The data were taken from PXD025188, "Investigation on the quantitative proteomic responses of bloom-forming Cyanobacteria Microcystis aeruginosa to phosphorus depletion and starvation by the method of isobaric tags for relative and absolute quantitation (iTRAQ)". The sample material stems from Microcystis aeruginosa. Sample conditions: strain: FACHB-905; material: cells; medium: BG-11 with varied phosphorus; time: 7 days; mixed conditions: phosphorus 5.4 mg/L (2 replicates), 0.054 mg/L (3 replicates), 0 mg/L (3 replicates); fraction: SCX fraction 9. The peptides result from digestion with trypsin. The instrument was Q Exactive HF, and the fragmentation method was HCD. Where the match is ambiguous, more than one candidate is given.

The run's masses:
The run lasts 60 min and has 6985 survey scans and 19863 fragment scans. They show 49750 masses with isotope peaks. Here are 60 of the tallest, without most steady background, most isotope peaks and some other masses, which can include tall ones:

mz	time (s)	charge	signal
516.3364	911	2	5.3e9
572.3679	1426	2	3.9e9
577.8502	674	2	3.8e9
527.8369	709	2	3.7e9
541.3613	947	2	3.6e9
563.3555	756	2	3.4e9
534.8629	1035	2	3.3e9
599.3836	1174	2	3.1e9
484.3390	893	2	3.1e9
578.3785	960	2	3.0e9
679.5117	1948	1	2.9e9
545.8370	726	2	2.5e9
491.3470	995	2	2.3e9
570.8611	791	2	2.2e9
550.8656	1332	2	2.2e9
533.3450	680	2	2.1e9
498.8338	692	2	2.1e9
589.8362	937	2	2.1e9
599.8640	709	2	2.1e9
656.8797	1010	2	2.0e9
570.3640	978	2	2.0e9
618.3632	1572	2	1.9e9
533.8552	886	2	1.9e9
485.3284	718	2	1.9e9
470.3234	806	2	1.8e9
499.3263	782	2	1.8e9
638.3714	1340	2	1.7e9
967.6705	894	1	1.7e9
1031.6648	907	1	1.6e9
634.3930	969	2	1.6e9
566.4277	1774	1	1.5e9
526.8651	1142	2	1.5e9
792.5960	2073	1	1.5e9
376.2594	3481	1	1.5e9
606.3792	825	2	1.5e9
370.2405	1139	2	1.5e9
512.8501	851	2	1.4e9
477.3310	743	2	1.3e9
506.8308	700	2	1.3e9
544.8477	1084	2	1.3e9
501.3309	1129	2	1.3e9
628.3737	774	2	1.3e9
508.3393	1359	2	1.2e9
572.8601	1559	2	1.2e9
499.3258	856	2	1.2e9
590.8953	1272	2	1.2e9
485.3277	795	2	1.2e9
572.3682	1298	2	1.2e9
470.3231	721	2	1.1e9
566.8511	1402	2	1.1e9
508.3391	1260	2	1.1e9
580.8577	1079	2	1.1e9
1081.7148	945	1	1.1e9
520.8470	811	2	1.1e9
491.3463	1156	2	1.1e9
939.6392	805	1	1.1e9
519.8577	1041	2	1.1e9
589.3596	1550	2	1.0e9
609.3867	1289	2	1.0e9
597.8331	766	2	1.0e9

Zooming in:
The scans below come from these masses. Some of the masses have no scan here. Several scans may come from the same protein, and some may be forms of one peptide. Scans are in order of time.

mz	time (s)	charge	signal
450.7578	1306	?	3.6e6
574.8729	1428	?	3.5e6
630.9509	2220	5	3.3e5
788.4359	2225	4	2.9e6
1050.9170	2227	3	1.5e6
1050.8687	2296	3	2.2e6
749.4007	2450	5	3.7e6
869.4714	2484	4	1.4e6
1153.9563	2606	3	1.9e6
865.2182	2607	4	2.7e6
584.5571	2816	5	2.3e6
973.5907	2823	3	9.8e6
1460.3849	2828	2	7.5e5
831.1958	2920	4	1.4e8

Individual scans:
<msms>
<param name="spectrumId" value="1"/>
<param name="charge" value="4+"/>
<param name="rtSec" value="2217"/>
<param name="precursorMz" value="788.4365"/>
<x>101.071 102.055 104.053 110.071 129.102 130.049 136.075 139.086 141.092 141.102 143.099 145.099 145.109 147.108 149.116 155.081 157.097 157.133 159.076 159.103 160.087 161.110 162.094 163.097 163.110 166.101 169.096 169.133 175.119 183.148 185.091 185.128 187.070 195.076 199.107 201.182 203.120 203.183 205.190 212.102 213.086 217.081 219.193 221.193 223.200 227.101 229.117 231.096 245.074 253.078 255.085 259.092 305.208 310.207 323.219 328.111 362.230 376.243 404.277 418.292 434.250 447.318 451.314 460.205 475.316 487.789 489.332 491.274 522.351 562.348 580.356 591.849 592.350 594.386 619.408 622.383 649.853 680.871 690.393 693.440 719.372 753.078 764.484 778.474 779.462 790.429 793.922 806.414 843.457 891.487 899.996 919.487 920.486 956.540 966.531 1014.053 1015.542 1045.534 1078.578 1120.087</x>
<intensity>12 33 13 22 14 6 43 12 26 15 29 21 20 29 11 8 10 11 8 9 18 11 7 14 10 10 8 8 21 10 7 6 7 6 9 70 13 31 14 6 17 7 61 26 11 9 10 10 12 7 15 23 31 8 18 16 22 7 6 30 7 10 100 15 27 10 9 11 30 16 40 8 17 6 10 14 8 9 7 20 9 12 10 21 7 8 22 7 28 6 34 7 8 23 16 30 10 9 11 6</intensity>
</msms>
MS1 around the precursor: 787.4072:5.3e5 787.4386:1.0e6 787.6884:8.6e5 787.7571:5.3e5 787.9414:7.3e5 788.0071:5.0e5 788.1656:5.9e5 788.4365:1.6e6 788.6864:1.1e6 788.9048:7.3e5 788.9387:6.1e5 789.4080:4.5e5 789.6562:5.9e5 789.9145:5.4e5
Peaks accounted for: 101.071 [imm. Q]; 102.055 [imm. E]; 362.230 [b1]; 447.318 [a2]; 451.314 [y1]; 475.316 [b2]; 562.348 [b3]; 580.356 [y2]; 680.871 [b10 2+]; 693.440 [y3]; 764.484 [y4]; 793.922 [b12 2+]; 843.457 [b13 2+]; 891.487 [b14-NH3 2+]; 899.996 [b14 2+]; 956.540 [b15 2+]; 1014.053 [b16 2+]; 1078.578 [b17 2+]; 1120.087 [b18-H2O 2+]
Peptide matches: {"[iTRAQ8plex]-GISQENASLRPEVILDETEALEK[iTRAQ8plex] selected as M+1": 0.99}
From: Cyanophycin synthetase (cphA, B0JJC6)

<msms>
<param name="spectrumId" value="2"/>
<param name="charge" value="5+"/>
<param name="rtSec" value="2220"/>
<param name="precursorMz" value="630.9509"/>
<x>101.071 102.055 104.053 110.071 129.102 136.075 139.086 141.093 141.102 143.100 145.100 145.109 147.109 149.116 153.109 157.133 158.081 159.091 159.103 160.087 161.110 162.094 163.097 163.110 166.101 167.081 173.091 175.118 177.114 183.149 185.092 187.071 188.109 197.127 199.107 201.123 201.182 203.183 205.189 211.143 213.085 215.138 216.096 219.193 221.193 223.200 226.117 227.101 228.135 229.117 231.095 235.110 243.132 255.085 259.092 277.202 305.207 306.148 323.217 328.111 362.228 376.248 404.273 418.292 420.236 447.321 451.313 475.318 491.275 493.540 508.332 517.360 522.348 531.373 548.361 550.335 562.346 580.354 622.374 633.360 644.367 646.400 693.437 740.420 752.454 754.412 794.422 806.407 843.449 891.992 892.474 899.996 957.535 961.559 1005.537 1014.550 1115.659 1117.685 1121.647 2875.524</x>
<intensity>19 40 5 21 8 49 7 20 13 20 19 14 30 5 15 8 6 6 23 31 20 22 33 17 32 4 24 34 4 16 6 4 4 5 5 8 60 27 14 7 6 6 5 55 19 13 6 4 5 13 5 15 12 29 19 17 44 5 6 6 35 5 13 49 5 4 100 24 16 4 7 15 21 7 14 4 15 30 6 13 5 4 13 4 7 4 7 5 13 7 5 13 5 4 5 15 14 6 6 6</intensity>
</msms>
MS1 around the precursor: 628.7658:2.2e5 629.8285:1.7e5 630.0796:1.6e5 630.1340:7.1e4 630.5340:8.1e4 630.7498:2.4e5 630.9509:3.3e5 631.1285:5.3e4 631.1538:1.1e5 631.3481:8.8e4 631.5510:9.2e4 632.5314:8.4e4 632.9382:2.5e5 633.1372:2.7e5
Peaks accounted for: 101.071 [imm. Q]; 102.055 [imm. E]; 305.207 [intact tag]; 362.228 [b1]; 447.321 [a2]; 451.313 [y1]; 475.318 [b2]; 562.346 [b3]; 580.354 [y2]; 693.437 [y3]; 843.449 [b13 2+]; 892.474 [y21 3+]; 899.996 [b14 2+]; 1005.537 [b16-NH3 2+]
Peptide matches: {"[iTRAQ8plex]-GISQENASLRPEVILDETEALEK[iTRAQ8plex] selected as M+1": 0.90}
From: Cyanophycin synthetase (cphA, B0JJC6)

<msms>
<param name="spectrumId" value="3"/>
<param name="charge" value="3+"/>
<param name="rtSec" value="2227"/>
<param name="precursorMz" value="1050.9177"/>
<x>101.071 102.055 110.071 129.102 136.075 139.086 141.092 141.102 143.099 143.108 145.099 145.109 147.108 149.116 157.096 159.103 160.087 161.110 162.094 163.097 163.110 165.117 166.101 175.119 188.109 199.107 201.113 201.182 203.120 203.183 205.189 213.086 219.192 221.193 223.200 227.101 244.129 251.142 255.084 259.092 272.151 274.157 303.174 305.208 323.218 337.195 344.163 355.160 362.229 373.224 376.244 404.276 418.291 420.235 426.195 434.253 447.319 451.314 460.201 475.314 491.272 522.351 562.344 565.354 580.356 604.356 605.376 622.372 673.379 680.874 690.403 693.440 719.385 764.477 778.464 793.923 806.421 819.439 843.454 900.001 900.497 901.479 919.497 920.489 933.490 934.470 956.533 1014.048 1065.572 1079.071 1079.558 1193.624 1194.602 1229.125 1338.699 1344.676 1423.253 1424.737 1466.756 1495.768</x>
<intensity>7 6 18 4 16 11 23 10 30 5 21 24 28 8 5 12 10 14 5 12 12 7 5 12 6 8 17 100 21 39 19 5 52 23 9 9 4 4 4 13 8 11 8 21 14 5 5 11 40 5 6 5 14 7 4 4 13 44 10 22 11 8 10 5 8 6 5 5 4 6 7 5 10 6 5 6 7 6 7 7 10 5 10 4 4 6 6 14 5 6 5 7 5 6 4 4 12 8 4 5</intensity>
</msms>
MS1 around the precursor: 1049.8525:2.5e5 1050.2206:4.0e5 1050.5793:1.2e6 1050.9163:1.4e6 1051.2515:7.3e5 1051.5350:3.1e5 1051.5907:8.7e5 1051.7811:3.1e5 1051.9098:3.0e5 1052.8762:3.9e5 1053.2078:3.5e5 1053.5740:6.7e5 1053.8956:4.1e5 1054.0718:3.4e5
Peaks accounted for: 101.071 [imm. Q]; 102.055 [imm. E]; 305.208 [intact tag]; 362.229 [b1]; 447.319 [a2]; 451.314 [y1]; 475.314 [b2]; 562.344 [b3]; 580.356 [y2]; 673.379 [b4-NH3]; 680.874 [b10 2+]; 690.403 [b4]; 693.440 [y3]; 764.477 [y4]; 793.923 [b12 2+]; 819.439 [b5]; 843.454 [b13 2+]; 900.001 [b14 2+]; 900.497 [b14 2+ isotope]; 933.490 [b6]; 956.533 [b15 2+]; 1014.048 [b16 2+]; 1193.624 [b19 2+]; 1229.125 [b20 2+]
Peptide matches: {"[iTRAQ8plex]-GISQENASLRPEVILDETEALEK[iTRAQ8plex] selected as M+1": 0.99}
From: Cyanophycin synthetase (cphA, B0JJC6)

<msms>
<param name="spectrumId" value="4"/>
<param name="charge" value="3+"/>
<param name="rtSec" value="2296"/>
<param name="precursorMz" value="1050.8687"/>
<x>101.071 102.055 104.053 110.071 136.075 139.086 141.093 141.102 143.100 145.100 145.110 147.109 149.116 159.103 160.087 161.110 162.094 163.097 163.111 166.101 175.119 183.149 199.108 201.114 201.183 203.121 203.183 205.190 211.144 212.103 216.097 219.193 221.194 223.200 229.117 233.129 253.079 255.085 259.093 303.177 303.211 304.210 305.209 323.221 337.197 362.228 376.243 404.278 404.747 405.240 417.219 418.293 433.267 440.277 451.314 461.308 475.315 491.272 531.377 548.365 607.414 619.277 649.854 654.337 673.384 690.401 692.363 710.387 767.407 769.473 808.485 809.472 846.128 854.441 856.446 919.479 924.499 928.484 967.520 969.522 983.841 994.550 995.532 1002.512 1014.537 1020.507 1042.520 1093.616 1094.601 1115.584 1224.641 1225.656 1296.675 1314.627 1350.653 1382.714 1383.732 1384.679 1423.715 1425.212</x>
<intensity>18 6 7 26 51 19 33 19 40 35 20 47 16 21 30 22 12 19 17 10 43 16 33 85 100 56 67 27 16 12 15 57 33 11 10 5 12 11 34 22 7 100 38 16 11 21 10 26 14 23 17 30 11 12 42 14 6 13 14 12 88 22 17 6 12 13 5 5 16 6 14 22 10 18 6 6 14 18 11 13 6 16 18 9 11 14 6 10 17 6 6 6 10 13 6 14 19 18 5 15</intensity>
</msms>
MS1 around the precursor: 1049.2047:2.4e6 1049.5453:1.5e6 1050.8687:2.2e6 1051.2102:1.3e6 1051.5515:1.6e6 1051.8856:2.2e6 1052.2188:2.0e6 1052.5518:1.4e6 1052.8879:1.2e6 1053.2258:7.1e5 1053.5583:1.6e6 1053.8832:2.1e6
Peaks accounted for: 101.071 [imm. Q]; 102.055 [imm. E]; 136.075 [imm. Y]; 175.119 [y1]; 303.177 [y2]; 305.209 [intact tag]; 404.278 [b1]; 417.219 [y3]; 619.277 [y5]; 919.479 [b6]; 928.484 [y8]; 1002.512 [b7-H2O]; 1020.507 [b7]; 1042.520 [y9]; 1115.584 [b8-H2O]; 1314.627 [y12]
Peptide matches: {"[iTRAQ8plex]-VVEDDGTISEYPLLGSQNPLVSDNQR selected as M+1": 0.90}
From: DNA-directed RNA polymerase subunit beta' (rpoC2, B0JGK8)

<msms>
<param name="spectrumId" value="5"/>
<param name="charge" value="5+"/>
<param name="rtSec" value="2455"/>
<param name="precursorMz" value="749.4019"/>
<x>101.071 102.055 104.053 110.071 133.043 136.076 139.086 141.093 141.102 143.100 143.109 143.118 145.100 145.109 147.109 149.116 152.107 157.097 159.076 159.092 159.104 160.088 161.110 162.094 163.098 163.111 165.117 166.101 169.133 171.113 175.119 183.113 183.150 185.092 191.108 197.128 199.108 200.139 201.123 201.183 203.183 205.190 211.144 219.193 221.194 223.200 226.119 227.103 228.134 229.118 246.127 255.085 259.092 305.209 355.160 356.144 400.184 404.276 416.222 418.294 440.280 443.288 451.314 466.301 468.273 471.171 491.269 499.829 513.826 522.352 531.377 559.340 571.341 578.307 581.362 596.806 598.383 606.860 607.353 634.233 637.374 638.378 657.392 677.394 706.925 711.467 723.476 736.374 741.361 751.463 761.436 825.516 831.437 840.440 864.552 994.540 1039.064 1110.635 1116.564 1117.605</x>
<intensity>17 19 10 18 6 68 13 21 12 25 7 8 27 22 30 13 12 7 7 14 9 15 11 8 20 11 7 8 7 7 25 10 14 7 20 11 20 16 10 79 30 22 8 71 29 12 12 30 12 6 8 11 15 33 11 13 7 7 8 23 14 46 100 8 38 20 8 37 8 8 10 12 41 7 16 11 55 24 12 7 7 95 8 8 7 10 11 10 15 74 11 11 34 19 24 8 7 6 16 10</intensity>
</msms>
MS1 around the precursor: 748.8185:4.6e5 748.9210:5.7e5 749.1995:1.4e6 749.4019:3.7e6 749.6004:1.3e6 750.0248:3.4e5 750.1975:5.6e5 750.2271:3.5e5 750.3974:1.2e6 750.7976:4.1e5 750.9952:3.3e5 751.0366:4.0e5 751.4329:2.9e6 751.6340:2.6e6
Peaks accounted for: no assignments
Peptide matches: no reliable match

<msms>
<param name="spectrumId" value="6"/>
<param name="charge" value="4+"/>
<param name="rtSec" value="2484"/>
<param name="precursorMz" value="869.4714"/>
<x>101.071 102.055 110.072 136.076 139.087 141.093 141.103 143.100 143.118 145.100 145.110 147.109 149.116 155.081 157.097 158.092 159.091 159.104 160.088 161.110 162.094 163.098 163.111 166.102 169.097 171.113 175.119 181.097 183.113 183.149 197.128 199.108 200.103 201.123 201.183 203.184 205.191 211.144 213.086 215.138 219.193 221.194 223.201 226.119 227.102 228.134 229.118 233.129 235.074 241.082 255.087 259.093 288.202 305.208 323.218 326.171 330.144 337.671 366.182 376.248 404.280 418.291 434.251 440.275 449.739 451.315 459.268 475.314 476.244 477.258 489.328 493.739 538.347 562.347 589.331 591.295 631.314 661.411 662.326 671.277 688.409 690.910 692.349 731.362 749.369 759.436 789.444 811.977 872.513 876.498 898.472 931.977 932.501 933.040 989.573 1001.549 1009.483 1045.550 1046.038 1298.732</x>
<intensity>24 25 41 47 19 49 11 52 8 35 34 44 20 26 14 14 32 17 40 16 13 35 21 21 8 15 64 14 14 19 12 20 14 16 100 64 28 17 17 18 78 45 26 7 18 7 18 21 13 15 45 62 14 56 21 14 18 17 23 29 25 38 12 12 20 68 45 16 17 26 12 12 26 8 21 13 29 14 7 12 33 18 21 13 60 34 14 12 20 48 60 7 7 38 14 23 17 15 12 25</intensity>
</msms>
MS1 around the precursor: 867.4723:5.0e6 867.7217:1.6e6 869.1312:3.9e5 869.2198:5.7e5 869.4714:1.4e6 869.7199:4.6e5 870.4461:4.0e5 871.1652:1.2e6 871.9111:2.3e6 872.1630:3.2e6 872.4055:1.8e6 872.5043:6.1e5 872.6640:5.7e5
Peaks accounted for: 102.055 [imm. E]; 136.076 [imm. Y]; 158.092 [y1-NH3]; 175.119 [y1]; 476.244 [y4]; 477.258 [b2]; 589.331 [y5]; 591.295 [b3]; 688.409 [y6]; 692.349 [b4]; 731.362 [b5-H2O]; 749.369 [b5]; 759.436 [y7]; 872.513 [y8]; 876.498 [y21 3+]; 1001.549 [y9]; 1009.483 [b7]; 1298.732 [y12]
Peptide matches: {"[iTRAQ8plex]-GDNTGPYSASM[Oxidation]ILK[iTRAQ8plex]DPTVEIAVLETAR selected as M+2": 0.99}
From: Cyanophycin synthetase (cphA, B0JJC6)

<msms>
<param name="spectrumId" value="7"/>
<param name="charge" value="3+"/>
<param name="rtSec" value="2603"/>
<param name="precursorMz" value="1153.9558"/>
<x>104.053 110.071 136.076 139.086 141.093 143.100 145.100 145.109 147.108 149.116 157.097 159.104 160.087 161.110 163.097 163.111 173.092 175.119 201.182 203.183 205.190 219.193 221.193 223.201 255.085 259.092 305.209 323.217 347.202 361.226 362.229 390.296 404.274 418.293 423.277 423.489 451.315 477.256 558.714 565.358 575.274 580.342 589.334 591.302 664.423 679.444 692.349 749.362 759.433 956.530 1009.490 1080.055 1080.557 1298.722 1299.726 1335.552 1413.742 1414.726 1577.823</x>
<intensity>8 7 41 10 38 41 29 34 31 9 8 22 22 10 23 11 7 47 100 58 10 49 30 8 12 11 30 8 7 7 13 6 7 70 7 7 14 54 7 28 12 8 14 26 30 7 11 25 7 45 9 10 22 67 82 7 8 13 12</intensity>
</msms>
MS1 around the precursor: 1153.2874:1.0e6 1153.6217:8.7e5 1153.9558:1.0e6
Peaks accounted for: 104.053 [imm. M]; 136.076 [imm. Y]; 175.119 [y1]; 305.209 [intact tag]; 347.202 [y3]; 362.229 [b1]; 477.256 [b2]; 589.334 [y5]; 591.302 [b3]; 692.349 [b4]; 749.362 [b5]; 759.433 [y7]; 1009.490 [b7]; 1080.055 [b15 2+]; 1080.557 [b15 2+ isotope]; 1298.722 [y12]; 1299.726 [y12 isotope]; 1413.742 [y13]
Peptide matches: {"[iTRAQ8plex]-GDNTGPYSASMILK[iTRAQ8plex]DPTVEIAVLETAR selected as M+3": 0.90}
From: Cyanophycin synthetase (cphA, B0JJC6)

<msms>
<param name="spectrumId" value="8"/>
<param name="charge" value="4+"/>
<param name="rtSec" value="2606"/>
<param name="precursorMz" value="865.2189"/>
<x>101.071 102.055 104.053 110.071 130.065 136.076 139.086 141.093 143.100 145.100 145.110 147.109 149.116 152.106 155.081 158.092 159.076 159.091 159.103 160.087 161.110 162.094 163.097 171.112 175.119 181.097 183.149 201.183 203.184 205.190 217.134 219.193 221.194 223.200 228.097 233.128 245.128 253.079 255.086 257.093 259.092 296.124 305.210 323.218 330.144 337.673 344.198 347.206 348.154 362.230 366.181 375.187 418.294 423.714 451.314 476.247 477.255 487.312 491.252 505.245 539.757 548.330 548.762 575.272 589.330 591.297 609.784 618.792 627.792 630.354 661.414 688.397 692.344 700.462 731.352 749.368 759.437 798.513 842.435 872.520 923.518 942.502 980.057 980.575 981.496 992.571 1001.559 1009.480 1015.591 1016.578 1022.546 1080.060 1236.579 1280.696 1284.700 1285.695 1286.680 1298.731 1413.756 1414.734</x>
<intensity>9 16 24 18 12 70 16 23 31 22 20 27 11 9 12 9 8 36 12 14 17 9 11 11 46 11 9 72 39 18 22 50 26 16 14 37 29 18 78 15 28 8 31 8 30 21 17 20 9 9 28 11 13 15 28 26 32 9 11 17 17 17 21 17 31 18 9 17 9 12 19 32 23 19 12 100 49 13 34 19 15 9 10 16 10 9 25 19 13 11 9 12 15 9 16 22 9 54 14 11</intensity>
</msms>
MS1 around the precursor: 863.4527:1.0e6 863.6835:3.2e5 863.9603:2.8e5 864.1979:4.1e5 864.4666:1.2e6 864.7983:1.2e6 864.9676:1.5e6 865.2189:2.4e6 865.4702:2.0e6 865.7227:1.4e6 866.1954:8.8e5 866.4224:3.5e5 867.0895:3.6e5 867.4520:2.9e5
Peaks accounted for: 102.055 [imm. E]; 104.053 [imm. M]; 136.076 [imm. Y]; 158.092 [y1-NH3]; 175.119 [y1]; 305.210 [intact tag]; 330.144 [internal PYS-H2O]; 347.206 [y3]; 348.154 [internal PYS]; 362.230 [b1]; 476.247 [y4]; 477.255 [b2]; 589.330 [y5]; 591.297 [b3]; 661.414 [internal LK[iTRAQ8plex]D]; 688.397 [y6]; 692.344 [b4]; 731.352 [b5-H2O]; 749.368 [b5]; 759.437 [y7]; 872.520 [y8]; 923.518 [y14 2+]; 980.057 [y15 2+]; 981.496 [a7]; 1001.559 [y9]; 1009.480 [b7]; 1022.546 [b14 2+]; 1080.060 [b15 2+]; 1236.579 [b10-H2O]; 1280.696 [y12-H2O]; 1298.731 [y12]; 1413.756 [y13]
Peptide matches: {"[iTRAQ8plex]-GDNTGPYSASMILK[iTRAQ8plex]DPTVEIAVLETAR selected as M+1": 0.99}
From: Cyanophycin synthetase (cphA, B0JJC6)

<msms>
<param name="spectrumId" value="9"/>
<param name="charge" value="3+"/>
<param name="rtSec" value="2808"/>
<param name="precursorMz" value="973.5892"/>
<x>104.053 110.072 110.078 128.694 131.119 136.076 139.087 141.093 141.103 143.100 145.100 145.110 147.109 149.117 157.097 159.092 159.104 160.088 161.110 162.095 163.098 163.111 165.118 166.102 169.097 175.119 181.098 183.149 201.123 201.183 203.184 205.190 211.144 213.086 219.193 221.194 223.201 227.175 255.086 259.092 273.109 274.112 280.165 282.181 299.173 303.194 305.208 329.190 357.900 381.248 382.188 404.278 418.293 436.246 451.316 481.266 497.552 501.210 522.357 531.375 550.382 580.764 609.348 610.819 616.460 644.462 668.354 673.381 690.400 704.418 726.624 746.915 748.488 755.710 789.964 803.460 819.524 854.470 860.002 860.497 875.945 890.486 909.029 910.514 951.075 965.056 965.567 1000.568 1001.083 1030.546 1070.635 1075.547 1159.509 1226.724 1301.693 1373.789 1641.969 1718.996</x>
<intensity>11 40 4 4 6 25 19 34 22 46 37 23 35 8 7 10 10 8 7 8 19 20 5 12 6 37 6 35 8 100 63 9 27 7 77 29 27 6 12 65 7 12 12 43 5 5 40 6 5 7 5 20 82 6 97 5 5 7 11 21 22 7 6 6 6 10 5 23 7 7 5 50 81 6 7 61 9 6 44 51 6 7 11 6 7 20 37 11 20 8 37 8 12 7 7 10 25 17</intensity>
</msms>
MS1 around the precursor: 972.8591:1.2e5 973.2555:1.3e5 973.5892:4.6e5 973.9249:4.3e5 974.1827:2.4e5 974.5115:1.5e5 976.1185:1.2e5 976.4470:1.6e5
Peaks accounted for: 282.181 [internal PLA]; 305.208 [intact tag]; 381.248 [internal PLAV]; 418.293 [b1]; 451.316 [y1]; 531.375 [b2]; 550.382 [y2]; 616.460 [a3]; 644.462 [b3]; 673.381 [b9 2+]; 746.915 [b10 2+]; 748.488 [y4]; 803.460 [b11 2+]; 819.524 [y5]; 860.002 [b12 2+]; 860.497 [b12 2+ isotope]; 909.029 [y14 2+]; 965.056 [b14 2+]; 1000.568 [b15 2+]; 1718.996 [b12]
Peptide matches: {"[iTRAQ8plex]-LLIVSDRDEFILPLAVAPTVK[iTRAQ8plex] selected as M+1": 0.99}
From: DNA-directed RNA polymerase subunit beta' (rpoC2, B0JGK8)

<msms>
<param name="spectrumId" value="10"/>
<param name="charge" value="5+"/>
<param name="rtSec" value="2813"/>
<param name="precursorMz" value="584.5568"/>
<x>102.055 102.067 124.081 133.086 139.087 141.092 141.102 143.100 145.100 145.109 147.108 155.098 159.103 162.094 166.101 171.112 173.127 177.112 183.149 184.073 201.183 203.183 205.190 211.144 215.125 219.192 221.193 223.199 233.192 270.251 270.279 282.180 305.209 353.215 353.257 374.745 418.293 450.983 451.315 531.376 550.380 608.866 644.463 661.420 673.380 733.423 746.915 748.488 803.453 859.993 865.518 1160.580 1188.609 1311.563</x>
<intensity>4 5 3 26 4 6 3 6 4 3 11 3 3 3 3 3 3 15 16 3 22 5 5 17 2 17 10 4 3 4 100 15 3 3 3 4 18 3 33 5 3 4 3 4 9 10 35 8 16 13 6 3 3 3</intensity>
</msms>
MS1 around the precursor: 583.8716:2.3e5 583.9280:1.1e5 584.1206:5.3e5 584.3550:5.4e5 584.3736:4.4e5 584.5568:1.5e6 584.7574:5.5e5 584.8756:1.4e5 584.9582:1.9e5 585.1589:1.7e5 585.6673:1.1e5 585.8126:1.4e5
Peaks accounted for: 102.055 [imm. E]; 282.180 [internal PLA]; 305.209 [intact tag]; 374.745 [y4 2+]; 418.293 [b1]; 451.315 [y1]; 531.376 [b2]; 550.380 [y2]; 608.866 [b8 2+]; 644.463 [b3]; 673.380 [b9 2+]; 746.915 [b10 2+]; 748.488 [y4]; 803.453 [b11 2+]; 859.993 [b12 2+]
Peptide matches: {"[iTRAQ8plex]-LLIVSDRDEFILPLAVAPTVK[iTRAQ8plex] selected as M+1": 0.99}
From: DNA-directed RNA polymerase subunit beta' (rpoC2, B0JGK8)

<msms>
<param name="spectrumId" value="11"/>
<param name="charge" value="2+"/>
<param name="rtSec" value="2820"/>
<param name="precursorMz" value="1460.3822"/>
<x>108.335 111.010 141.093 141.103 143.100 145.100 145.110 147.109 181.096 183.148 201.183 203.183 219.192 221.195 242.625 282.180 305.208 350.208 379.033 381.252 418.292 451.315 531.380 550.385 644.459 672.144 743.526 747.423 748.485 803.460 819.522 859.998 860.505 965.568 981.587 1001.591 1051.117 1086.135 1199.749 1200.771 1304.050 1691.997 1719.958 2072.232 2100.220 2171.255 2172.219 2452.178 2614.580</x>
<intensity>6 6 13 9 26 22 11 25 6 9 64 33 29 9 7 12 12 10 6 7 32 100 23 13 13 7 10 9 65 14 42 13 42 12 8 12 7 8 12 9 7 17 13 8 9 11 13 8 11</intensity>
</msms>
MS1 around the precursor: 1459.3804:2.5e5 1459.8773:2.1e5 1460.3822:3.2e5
Peaks accounted for: 282.180 [internal PLA]; 305.208 [intact tag]; 418.292 [b1]; 451.315 [y1]; 531.380 [b2]; 550.385 [y2]; 644.459 [b3]; 743.526 [b4]; 748.485 [y4]; 803.460 [b11 2+]; 819.522 [y5]; 859.998 [b12 2+]; 860.505 [b12 2+ isotope]; 1199.749 [y9]
Peptide matches: {"[iTRAQ8plex]-LLIVSDRDEFILPLAVAPTVK[iTRAQ8plex] selected as M+2": 0.99}
From: DNA-directed RNA polymerase subunit beta' (rpoC2, B0JGK8)

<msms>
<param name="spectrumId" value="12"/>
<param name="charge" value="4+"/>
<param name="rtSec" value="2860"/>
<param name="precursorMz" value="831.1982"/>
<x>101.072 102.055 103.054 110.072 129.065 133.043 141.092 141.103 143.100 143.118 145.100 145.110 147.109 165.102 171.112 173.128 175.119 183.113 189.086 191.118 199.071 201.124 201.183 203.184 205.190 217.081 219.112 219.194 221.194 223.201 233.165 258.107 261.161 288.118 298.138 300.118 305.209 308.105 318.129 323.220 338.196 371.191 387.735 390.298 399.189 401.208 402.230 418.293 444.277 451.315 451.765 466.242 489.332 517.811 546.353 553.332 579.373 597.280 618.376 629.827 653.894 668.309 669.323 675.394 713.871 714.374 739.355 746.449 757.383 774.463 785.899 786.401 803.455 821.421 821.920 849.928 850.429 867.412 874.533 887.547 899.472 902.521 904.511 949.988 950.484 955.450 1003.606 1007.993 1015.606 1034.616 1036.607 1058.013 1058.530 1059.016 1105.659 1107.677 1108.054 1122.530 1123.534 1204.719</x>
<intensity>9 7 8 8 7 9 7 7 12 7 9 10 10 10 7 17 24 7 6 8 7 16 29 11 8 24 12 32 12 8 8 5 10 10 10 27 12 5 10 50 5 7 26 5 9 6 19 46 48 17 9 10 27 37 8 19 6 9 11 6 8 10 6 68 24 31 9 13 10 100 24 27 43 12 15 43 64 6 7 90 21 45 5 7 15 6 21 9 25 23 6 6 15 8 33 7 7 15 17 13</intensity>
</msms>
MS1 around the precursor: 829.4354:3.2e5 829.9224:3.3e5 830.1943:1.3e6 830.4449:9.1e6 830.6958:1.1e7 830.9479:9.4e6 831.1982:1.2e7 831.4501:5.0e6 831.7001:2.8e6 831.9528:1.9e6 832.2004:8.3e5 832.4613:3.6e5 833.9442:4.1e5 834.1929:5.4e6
Peaks accounted for: 101.072 [imm. Q]; 102.055 [imm. E]; 110.072 [imm. H]; 133.043 [imm. C(cam)]; 390.298 [a1]; 418.293 [b1]; 451.315 [y1]; 489.332 [b2]; 579.373 [y2]; 618.376 [b3]; 803.455 [b5]; 874.533 [a6]; 902.521 [b6]; 1003.606 [y6]; 1015.606 [b7]
Peptide matches: {"[iTRAQ8plex]-LAEQGVIFC[Carbamidomethyl]SISEALQ[Deamidated]EHPDLVQK[iTRAQ8plex] selected as M+1": 0.70}
From: Fe-S cluster assembly protein (sufB, B0JGC6), if the peptide is right

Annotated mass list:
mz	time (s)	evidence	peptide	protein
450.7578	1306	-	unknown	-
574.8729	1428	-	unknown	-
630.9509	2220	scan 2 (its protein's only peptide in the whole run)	[iTRAQ8plex]-GISQENASLRPEVILDETEALEK[iTRAQ8plex] selected as M+1	cphA (rests on one peptide)
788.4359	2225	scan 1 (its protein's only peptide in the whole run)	[iTRAQ8plex]-GISQENASLRPEVILDETEALEK[iTRAQ8plex] selected as M+1	cphA (rests on one peptide)
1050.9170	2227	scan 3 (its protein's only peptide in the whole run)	[iTRAQ8plex]-GISQENASLRPEVILDETEALEK[iTRAQ8plex] selected as M+1	cphA (rests on one peptide)
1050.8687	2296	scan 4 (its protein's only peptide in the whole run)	[iTRAQ8plex]-VVEDDGTISEYPLLGSQNPLVSDNQR selected as M+1	rpoC2 (rests on one peptide)
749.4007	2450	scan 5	unknown	-
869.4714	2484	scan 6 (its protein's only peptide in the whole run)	[iTRAQ8plex]-GDNTGPYSASM[Oxidation]ILK[iTRAQ8plex]DPTVEIAVLETAR selected as M+2	cphA (rests on one peptide)
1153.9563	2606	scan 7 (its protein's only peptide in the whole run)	[iTRAQ8plex]-GDNTGPYSASMILK[iTRAQ8plex]DPTVEIAVLETAR selected as M+3	cphA (rests on one peptide)
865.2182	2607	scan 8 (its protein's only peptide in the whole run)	[iTRAQ8plex]-GDNTGPYSASMILK[iTRAQ8plex]DPTVEIAVLETAR selected as M+1	cphA (rests on one peptide)
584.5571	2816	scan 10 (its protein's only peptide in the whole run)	[iTRAQ8plex]-LLIVSDRDEFILPLAVAPTVK[iTRAQ8plex] selected as M+1	rpoC2 (rests on one peptide)
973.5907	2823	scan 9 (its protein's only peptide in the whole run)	[iTRAQ8plex]-LLIVSDRDEFILPLAVAPTVK[iTRAQ8plex] selected as M+1	rpoC2 (rests on one peptide)
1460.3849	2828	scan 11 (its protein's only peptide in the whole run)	[iTRAQ8plex]-LLIVSDRDEFILPLAVAPTVK[iTRAQ8plex] selected as M+2	rpoC2 (rests on one peptide)
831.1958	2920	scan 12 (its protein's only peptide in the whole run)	[iTRAQ8plex]-LAEQGVIFC[Carbamidomethyl]SISEALQ[Deamidated]EHPDLVQK[iTRAQ8plex] selected as M+1 (uncertain)	sufB, if the peptide is right (rests on one peptide)

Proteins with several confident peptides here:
- Scans 1, 2, 3, 6, 7 and 8: 2 peptides of Cyanophycin synthetase (cphA, B0JJC6). These scans cover residues 535-561 and 819-841 of its 877 residues.
- Scans 4, 9, 10 and 11: 2 peptides of DNA-directed RNA polymerase subunit beta' (rpoC2, B0JGK8). These scans cover residues 880-900 and 1021-1046 of its 1334 residues.